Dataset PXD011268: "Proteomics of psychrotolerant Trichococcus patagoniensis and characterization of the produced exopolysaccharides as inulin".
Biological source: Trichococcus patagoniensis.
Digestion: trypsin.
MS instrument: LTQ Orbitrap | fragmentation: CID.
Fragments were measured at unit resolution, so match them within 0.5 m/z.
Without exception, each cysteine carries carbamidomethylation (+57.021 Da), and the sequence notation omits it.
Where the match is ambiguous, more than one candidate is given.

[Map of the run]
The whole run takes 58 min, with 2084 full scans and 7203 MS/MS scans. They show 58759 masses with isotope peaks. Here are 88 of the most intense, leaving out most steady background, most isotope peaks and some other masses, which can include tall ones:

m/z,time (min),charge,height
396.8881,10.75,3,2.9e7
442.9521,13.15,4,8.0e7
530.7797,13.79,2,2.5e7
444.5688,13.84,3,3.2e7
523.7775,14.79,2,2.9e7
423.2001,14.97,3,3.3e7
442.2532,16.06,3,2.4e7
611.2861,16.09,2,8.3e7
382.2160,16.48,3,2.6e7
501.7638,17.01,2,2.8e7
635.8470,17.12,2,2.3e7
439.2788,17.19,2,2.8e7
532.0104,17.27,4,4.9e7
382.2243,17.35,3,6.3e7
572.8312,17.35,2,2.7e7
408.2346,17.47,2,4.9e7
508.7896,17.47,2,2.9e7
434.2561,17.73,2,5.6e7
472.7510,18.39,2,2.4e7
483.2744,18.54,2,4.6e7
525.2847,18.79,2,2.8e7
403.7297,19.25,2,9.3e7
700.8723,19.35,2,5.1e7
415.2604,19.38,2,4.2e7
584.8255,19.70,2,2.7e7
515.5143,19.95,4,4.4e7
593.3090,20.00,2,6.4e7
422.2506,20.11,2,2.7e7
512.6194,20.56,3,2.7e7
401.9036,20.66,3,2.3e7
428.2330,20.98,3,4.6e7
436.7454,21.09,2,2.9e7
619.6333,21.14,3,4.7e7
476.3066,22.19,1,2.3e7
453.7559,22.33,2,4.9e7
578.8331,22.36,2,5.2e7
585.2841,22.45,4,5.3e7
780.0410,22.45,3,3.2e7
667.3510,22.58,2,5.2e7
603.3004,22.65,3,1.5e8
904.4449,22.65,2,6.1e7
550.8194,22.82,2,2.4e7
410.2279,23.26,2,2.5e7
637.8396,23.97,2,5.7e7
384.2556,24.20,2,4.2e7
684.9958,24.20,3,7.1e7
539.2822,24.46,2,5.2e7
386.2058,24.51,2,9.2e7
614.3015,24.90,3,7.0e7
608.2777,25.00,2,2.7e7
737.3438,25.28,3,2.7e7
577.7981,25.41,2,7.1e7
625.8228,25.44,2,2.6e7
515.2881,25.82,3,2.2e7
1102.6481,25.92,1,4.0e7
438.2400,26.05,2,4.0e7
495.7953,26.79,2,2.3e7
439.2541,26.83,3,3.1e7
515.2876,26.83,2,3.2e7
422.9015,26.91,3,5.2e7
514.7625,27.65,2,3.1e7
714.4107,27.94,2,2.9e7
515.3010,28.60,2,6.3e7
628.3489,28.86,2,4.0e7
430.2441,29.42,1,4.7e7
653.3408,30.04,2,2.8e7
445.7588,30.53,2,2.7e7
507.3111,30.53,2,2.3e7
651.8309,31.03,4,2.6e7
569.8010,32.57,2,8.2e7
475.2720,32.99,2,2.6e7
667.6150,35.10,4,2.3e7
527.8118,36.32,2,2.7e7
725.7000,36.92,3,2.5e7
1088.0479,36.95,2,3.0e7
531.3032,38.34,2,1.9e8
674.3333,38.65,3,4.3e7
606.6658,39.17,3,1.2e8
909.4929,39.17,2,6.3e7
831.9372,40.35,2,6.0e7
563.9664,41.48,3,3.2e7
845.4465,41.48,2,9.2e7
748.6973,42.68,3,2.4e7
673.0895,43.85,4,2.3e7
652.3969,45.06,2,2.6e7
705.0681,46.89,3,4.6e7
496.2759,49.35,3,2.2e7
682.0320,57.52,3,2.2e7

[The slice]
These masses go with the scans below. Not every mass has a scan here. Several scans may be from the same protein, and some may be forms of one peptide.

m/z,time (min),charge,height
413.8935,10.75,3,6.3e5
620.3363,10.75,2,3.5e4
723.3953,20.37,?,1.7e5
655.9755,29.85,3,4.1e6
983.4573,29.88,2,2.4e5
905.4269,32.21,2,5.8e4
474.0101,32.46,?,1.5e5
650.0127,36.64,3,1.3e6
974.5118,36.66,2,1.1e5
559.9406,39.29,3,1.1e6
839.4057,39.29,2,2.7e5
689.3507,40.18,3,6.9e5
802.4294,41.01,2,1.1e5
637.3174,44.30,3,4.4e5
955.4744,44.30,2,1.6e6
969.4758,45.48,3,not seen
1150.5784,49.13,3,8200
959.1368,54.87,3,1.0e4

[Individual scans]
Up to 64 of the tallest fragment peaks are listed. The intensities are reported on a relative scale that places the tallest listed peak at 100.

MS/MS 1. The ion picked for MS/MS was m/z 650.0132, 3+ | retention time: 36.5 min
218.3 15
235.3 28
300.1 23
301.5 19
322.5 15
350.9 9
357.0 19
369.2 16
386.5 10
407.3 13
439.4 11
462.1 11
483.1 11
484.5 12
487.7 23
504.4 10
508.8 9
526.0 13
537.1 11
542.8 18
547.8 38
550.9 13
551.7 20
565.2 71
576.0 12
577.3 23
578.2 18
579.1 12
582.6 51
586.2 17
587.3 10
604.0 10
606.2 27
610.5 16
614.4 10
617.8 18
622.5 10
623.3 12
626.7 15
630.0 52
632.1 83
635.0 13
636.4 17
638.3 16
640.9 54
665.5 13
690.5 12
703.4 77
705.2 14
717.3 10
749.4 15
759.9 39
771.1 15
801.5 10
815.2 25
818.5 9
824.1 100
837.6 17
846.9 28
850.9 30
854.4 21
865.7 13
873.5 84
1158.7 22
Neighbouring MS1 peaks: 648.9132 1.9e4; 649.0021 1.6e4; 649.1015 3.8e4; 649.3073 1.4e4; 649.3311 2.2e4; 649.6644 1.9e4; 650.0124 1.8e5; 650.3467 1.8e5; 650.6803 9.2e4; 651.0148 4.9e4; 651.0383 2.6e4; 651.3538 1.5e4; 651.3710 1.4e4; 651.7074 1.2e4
Hits: {"AMVQIFEGPSGINIKDTK": 0.99}
Source protein: V-type ATP synthase beta chain (atpB, A0A2T5IRH0)
Peak annotations: 537.1 -> y10 2+, 565.2 -> y11 2+, 630.0 -> y12 2+, 703.4 -> y13 2+, 759.9 -> y14 2+, 824.1 -> y15 2+, 873.5 -> y16 2+, 582.6 -> y16 3+, 626.7 -> y17 3+, 690.5 -> b6, 850.9 -> b16 2+

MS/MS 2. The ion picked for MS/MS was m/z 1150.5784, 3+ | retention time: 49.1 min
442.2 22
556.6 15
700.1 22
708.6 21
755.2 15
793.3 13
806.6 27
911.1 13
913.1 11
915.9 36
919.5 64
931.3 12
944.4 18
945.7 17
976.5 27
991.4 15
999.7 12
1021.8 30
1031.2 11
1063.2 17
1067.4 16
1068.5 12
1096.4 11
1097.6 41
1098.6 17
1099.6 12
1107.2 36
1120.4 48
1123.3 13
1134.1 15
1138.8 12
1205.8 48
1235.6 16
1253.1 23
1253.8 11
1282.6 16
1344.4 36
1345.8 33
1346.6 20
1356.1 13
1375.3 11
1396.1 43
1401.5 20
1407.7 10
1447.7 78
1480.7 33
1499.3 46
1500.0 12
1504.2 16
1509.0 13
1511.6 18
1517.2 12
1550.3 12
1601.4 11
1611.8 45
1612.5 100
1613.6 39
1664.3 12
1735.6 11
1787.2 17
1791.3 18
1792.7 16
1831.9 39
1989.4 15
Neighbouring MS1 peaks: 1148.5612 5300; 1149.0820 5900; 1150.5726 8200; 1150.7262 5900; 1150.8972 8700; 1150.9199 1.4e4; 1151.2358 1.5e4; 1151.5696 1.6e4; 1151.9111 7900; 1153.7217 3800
Hits: {"VFDGMGNPIDGGPEIIPEMNLDVNGQAINPVAR": 0.90}
Source protein: V-type ATP synthase beta chain (atpB, A0A2T5IRH0)
Peak annotations: 442.2 -> y4, 1138.8 -> y11, 1480.7 -> y14, 1611.8 -> y15, 919.5 -> y17 2+, 931.3 -> b9, 1612.5 -> b16, 1205.8 -> b23 2+, 1447.7 -> b28 2+, 1235.6 -> y12-H2O, 1282.6 -> b25-H2O 2+, 806.6 -> y15 2+ or b16 2+, 911.1 -> b18-H2O 2+ or y17-NH3 2+, 1253.8 -> y12 or b24-H2O 2+, 1356.1 -> b26 2+ or y26-H2O 2+, 1613.6 -> b16 isotope

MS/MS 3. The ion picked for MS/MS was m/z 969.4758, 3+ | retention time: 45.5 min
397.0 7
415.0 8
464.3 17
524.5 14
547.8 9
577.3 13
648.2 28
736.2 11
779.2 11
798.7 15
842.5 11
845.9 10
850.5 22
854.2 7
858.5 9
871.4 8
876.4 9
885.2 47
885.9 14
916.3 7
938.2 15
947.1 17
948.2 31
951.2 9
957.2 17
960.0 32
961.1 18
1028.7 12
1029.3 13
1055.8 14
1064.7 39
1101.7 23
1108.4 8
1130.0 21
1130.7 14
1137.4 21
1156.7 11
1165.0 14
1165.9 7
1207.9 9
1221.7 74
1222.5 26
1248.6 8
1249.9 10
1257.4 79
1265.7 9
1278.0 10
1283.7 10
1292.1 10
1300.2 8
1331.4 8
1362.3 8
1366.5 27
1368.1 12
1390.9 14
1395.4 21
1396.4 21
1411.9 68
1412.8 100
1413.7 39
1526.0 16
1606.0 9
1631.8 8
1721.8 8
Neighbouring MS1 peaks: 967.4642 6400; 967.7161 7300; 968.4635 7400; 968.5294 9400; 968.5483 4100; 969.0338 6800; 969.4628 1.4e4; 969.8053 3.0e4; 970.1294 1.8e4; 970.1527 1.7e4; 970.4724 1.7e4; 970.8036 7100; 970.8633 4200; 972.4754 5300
Hits: {"NLHLNIPIM(diox)SASMDTVTDAAMAIAM(ox)AR": 0.25, "NLHLNIPIMSASM(diox)DTVTDAAMAIAM(ox)AR": 0.10}
The peaks do not settle the modification site.
Source protein: Inosine-5'-monophosphate dehydrogenase (guaB, A0A2T5IIF9), if the peptide is right
Peak annotations for the leading candidate: 464.3 -> y4, 577.3 -> y5, 648.2 -> y6, 779.2 -> y7, 850.5 -> y8, 1137.4 -> y11, 871.4 -> y17 2+, 1101.7 -> y21 2+, 885.2 -> b16 2+, 1029.3 -> b19 2+, 1064.7 -> b20 2+, 1130.0 -> b21 2+, 1221.7 -> b23 2+, 1257.4 -> b24 2+, 1366.5 -> b26 2+, 876.4 -> b16-H2O 2+, 1055.8 -> b20-H2O 2+, 1156.7 -> b22-H2O 2+, 1248.6 -> b24-H2O 2+, 1331.4 -> b25 2+ or y25-H2O 2+

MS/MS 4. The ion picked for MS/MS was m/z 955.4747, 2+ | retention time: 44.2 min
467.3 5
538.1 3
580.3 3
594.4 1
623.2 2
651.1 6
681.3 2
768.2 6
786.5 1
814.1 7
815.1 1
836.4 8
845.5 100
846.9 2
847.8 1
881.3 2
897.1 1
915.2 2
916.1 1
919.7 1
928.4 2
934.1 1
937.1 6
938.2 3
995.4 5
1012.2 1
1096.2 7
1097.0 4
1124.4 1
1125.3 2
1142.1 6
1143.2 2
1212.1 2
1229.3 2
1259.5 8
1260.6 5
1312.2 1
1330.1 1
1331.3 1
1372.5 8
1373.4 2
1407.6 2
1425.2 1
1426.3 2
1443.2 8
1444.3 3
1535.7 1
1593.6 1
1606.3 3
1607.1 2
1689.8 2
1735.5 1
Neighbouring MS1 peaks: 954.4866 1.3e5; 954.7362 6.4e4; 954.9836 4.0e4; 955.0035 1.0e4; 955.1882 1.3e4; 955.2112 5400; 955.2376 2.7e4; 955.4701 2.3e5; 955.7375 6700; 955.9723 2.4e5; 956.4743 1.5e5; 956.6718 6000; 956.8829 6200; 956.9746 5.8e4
Hits: {"GYPGYLYTNLSTLYER": 0.99}
Source protein: V-type ATP synthase beta chain (atpB, A0A2T5IRH0)
Peak annotations: 467.3 -> y3, 580.3 -> y4, 681.3 -> y5, 768.2 -> y6, 995.4 -> y8, 1259.5 -> y10, 1372.5 -> y11, 845.5 -> y14 2+, 538.1 -> b5, 651.1 -> b6, 814.1 -> b7, 915.2 -> b8, 1229.3 -> b11, 836.4 -> y14-H2O 2+, 1125.3 -> b10-NH3, 815.1 -> b7 isotope, 916.1 -> b8 isotope, 1260.6 -> y10 isotope, 1373.4 -> y11 isotope

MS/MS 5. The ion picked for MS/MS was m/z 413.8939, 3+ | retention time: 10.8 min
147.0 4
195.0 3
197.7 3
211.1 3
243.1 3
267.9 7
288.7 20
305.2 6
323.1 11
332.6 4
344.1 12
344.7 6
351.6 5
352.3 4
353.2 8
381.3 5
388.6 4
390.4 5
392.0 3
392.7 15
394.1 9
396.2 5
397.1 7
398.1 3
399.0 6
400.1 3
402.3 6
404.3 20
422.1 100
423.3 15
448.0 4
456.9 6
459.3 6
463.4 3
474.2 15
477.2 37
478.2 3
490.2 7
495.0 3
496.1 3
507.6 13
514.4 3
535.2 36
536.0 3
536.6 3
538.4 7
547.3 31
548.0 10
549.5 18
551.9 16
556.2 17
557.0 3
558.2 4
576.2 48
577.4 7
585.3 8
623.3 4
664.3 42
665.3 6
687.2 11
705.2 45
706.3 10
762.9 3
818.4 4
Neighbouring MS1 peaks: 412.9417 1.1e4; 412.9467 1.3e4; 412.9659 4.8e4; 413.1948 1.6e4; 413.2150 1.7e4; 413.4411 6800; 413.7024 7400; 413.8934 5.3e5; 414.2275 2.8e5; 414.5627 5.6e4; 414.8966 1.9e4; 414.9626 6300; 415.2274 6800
Hits: {"HGQVLEVSKDK": 0.99}
Source protein: V-type ATP synthase beta chain (atpB, A0A2T5IRH0)
Peak annotations: 147.0 -> y1, 477.2 -> y4, 576.2 -> y5, 288.7 -> y5 2+, 705.2 -> y6, 353.2 -> y6 2+, 818.4 -> y7, 551.9 -> y10 2+, 195.0 -> b2, 323.1 -> b3, 422.1 -> b4, 535.2 -> b5, 664.3 -> b6, 332.6 -> b6 2+, 547.3 -> b10 2+, 344.1 -> y6-H2O 2+, 423.3 -> b4 isotope, 478.2 -> y4 isotope, 536.0 -> b5 isotope, 577.4 -> y5 isotope, 665.3 -> b6 isotope, 706.3 -> y6 isotope

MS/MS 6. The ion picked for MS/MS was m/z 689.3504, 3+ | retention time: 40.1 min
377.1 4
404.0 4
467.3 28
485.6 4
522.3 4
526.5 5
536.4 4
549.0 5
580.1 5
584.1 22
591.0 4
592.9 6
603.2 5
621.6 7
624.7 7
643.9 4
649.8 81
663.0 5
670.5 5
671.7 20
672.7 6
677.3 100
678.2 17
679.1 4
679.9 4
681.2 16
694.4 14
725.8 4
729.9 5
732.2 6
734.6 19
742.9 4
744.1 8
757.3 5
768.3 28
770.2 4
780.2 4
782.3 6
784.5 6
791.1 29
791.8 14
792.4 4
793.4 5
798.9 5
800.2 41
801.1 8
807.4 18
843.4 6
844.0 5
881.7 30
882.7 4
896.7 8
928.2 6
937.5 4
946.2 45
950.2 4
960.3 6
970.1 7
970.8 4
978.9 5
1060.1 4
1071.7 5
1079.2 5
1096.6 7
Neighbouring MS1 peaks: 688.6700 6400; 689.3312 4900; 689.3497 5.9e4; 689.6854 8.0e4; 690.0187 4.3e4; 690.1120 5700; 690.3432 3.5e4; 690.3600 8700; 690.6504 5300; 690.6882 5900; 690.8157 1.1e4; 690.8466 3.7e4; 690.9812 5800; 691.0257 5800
Relative to scan 4, the neutral mass is about 156.09 Da heavier. The peaks in common include that scan's y3, y5 and y6. Moved by the same mass: that scan's b5 to 694.4 (b6 here), b6 to 807.4 (b7 here), b8 to 1071.7 (b9 here).
Hits: {"RGYPGYLYTNLSTLYER": 0.99}
Source protein: V-type ATP synthase beta chain (atpB, A0A2T5IRH0)
Peak annotations: 467.3 -> y3, 681.2 -> y5, 768.3 -> y6, 1096.6 -> y9, 377.1 -> b3, 694.4 -> b6, 807.4 -> b7, 1071.7 -> b9, 536.4 -> b9 2+, 649.8 -> b11 2+, 800.2 -> b14 2+, 946.2 -> b16 2+, 677.3 -> b6-NH3, 584.1 -> b10-H2O 2+, 791.8 -> b14-H2O 2+ or b14-NH3 2+, 881.7 -> y7 or b15 2+, 678.2 -> b6-NH3 isotope

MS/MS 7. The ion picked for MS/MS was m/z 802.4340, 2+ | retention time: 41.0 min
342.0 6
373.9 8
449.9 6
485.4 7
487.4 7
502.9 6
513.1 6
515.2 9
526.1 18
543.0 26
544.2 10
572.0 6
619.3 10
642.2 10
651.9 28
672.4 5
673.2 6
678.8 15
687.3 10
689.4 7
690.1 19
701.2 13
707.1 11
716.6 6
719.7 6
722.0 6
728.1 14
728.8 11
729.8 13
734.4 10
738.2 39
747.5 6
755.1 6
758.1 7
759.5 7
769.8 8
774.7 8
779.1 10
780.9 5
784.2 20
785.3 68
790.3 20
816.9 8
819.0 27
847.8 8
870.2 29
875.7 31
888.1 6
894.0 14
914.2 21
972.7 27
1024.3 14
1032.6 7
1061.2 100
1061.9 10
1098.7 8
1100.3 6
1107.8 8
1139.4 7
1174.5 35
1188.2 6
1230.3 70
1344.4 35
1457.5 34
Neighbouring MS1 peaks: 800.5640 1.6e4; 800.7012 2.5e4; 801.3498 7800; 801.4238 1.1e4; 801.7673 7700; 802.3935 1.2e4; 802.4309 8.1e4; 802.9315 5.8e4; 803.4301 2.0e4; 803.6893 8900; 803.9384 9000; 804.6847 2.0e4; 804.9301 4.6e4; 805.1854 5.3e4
Compared with scan 1, the neutral mass is about 344.16 Da lighter. The peaks in common include scan 1's b6. Shifted by that mass, divided by the ion's charge: that scan's y15 2+ to 651.9 (y12 2+ here), y16 2+ to 701.2 (y13 2+ here).
Hits: {"AMVQIFEGPSGINIK": 0.99}
Source protein: V-type ATP synthase beta chain (atpB, A0A2T5IRH0)
Peak annotations: 373.9 -> y3, 728.1 -> y7, 785.3 -> y8, 914.2 -> y9, 1061.2 -> y10, 1174.5 -> y11, 651.9 -> y12 2+, 701.2 -> y13 2+, 543.0 -> b5, 690.1 -> b6, 819.0 -> b7, 1230.3 -> b12, 1344.4 -> b13, 1457.5 -> b14, 673.2 -> b6-NH3, 1100.3 -> b11-NH3, 515.2 -> a5, 526.1 -> b5-NH3 or y5-H2O

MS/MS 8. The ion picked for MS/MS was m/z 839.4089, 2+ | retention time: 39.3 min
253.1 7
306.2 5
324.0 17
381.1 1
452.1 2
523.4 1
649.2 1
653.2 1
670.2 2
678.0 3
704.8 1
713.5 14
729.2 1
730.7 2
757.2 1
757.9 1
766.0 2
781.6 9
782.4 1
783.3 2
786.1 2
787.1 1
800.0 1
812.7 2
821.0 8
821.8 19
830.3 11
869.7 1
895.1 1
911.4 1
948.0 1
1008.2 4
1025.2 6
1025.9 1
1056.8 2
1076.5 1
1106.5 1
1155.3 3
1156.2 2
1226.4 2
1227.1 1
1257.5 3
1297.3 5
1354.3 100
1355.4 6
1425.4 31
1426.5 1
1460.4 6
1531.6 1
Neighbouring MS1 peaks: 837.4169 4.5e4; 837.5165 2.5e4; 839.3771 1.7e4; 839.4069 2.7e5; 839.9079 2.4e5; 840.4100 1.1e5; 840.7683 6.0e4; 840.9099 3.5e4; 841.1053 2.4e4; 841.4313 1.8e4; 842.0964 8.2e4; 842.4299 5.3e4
Hits: {"DHAPTMNQLFAAYAK": 0.99}
Source protein: V-type ATP synthase beta chain (atpB, A0A2T5IRH0)
Peak annotations: 670.2 -> y6, 1025.2 -> y9, 1257.5 -> y11, 1354.3 -> y12, 678.0 -> y12 2+, 1425.4 -> y13, 713.5 -> y13 2+, 781.6 -> y14 2+, 324.0 -> b3, 1008.2 -> b9, 1155.3 -> b10, 1226.4 -> b11, 1297.3 -> b12, 1460.4 -> b13, 830.3 -> p-H2O 2+, 1156.2 -> b10 isotope, 1355.4 -> y12 isotope, 1426.5 -> y13 isotope

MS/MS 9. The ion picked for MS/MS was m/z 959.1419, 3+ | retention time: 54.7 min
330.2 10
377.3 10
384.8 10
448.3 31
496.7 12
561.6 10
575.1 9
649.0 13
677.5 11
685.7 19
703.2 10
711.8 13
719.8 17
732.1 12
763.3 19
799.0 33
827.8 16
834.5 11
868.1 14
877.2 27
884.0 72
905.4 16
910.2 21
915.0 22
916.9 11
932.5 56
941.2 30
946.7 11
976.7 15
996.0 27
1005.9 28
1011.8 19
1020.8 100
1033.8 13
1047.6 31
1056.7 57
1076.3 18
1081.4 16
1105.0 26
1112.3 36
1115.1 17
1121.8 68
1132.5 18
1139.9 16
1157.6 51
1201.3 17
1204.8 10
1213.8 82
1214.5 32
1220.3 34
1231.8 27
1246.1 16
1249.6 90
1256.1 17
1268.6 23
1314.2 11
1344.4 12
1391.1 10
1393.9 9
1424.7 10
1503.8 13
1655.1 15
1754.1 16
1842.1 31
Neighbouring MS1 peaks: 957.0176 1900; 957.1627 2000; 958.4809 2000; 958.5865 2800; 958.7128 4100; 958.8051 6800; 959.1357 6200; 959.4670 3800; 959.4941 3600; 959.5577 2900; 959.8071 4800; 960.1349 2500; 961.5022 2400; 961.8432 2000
Hits: {"NLHLNIPIMSASM(ox)DTVTDAAMAIAMAR isolated at M+1": 0.90, "NLHLNIPIM(ox)SASMDTVTDAAMAIAMAR isolated at M+1": 0.05}
The peaks do not settle the modification site.
Source protein: Inosine-5'-monophosphate dehydrogenase (guaB, A0A2T5IIF9)
Peak annotations for the leading candidate: 377.3 -> y3, 448.3 -> y4, 834.5 -> y8, 905.4 -> y9, 1020.8 -> y10, 1121.8 -> y11, 915.0 -> y18 2+, 1256.1 -> y24 2+, 1204.8 -> b11, 719.8 -> b13 2+, 1655.1 -> b15, 1754.1 -> b16, 1056.7 -> b20 2+, 1157.6 -> b22 2+, 1214.5 -> b23 2+, 1249.6 -> b24 2+, 976.7 -> b18-H2O 2+, 1047.6 -> b20-H2O 2+, 677.5 -> a6, 561.6 -> y5 or y11 2+

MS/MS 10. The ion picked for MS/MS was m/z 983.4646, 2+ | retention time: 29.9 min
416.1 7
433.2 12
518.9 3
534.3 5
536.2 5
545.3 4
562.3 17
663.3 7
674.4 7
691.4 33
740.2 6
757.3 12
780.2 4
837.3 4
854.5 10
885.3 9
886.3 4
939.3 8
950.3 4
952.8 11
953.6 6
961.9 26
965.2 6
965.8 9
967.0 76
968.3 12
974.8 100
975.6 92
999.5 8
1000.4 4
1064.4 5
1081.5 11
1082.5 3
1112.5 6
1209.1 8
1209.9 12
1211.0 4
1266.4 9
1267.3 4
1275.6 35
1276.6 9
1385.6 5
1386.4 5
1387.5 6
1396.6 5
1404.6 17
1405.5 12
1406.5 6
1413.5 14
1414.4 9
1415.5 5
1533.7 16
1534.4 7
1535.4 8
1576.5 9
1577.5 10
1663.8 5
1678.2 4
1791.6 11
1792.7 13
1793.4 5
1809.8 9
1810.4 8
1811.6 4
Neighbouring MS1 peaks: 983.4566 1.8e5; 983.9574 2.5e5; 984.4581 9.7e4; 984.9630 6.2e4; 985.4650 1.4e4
Hits: {"RFEEEYINQGFYTNR": 0.99}
Source protein: V-type ATP synthase beta chain (atpB, A0A2T5IRH0)
Peak annotations: 757.3 -> y6, 885.3 -> y7, 999.5 -> y8, 1112.5 -> y9, 1275.6 -> y10, 1404.6 -> y11, 1533.7 -> y12, 1809.8 -> y14, 433.2 -> b3, 562.3 -> b4, 691.4 -> b5, 854.5 -> b6, 1081.5 -> b8, 1266.4 -> b10, 1413.5 -> b11, 1576.5 -> b12, 1791.6 -> b14, 536.2 -> y4-NH3, 740.2 -> y6-NH3, 1387.5 -> y11-NH3, 1792.7 -> y14-NH3, 416.1 -> b3-NH3, 545.3 -> b4-NH3, 674.4 -> b5-NH3, 837.3 -> b6-NH3, 950.3 -> b7-NH3, 1064.4 -> b8-NH3, 1396.6 -> b11-NH3, 534.3 -> a4, 663.3 -> a5, 1385.6 -> a11, 974.8 -> p-H2O 2+, 886.3 -> y7 isotope, 1000.4 -> y8 isotope, 1082.5 -> b8 isotope, 1267.3 -> b10 isotope, 1276.6 -> y10 isotope, 1405.5 -> y11 isotope, 1414.4 -> b11 isotope, 1577.5 -> b12 isotope

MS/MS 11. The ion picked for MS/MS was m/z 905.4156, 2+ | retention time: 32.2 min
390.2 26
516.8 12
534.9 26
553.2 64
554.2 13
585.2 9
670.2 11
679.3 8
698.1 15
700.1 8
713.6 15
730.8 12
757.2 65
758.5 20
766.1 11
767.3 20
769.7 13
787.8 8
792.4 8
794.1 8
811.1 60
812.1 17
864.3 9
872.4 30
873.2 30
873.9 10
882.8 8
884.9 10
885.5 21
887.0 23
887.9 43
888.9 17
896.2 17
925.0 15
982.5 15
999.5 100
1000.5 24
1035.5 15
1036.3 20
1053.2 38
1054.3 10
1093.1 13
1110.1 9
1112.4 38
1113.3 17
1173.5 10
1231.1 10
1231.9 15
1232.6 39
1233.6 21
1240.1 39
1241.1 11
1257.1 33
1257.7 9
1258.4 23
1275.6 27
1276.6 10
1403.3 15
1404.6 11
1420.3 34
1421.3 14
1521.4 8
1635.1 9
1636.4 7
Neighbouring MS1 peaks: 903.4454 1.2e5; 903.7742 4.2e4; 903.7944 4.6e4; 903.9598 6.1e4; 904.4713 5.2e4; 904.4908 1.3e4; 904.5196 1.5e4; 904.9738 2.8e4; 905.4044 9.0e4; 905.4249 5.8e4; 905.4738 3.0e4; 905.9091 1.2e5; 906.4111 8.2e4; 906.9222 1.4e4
Against scan 10, the neutral mass is about 156.10 Da lighter. Shared peaks include scan 10's y6, y7, y8, y9, y10 and y11. Shifted by that mass: that scan's b5 to 534.9 (b4 here), b6 to 698.1 (b5 here), b12 to 1420.3 (b11 here).
Hits: {"FEEEYINQGFYTNR": 0.99}
Source protein: V-type ATP synthase beta chain (atpB, A0A2T5IRH0)
Peak annotations: 390.2 -> y3, 553.2 -> y4, 700.1 -> y5, 757.2 -> y6, 885.5 -> y7, 999.5 -> y8, 1112.4 -> y9, 1275.6 -> y10, 1404.6 -> y11, 767.3 -> y12 2+, 534.9 -> b4, 698.1 -> b5, 811.1 -> b6, 1053.2 -> b8, 1420.3 -> b11, 1521.4 -> b12, 1258.4 -> y10-NH3, 794.1 -> b6-NH3, 1036.3 -> b8-NH3, 1403.3 -> b11-NH3, 670.2 -> a5, 896.2 -> p-H2O 2+, 554.2 -> y4 isotope, 812.1 -> b6 isotope, 1000.5 -> y8 isotope, 1054.3 -> b8 isotope, 1113.3 -> y9 isotope, 1276.6 -> y10 isotope, 1421.3 -> b11 isotope

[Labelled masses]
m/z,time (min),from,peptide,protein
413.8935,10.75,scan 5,HGQVLEVSKDK,atpB
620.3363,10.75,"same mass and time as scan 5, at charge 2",HGQVLEVSKDK,atpB
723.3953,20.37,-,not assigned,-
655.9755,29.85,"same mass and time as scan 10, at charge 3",RFEEEYINQGFYTNR,atpB
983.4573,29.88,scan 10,RFEEEYINQGFYTNR,atpB
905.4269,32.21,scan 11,FEEEYINQGFYTNR,atpB
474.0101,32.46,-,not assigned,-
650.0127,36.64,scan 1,AMVQIFEGPSGINIKDTK,atpB
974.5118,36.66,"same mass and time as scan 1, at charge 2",AMVQIFEGPSGINIKDTK,atpB
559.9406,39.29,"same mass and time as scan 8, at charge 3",DHAPTMNQLFAAYAK,atpB
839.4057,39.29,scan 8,DHAPTMNQLFAAYAK,atpB
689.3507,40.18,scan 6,RGYPGYLYTNLSTLYER,atpB
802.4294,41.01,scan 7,AMVQIFEGPSGINIK,atpB
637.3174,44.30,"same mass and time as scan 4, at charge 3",GYPGYLYTNLSTLYER,atpB
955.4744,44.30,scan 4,GYPGYLYTNLSTLYER,atpB
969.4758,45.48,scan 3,NLHLNIPIM(diox)SASMDTVTDAAMAIAM(ox)AR (only a guess),"guaB, if the peptide is right"
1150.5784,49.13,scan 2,VFDGMGNPIDGGPEIIPEMNLDVNGQAINPVAR,atpB
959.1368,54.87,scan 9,NLHLNIPIMSASM(ox)DTVTDAAMAIAMAR isolated at M+1 (site uncertain),guaB

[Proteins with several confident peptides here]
- Scans 1, 2, 4, 5, 6, 7, 8, 10 and 11: 9 peptides of V-type ATP synthase beta chain (atpB, A0A2T5IRH0). These scans cover residues 41-69, 89-121, 271-287, 364-378 and 407-421 of its 458 residues.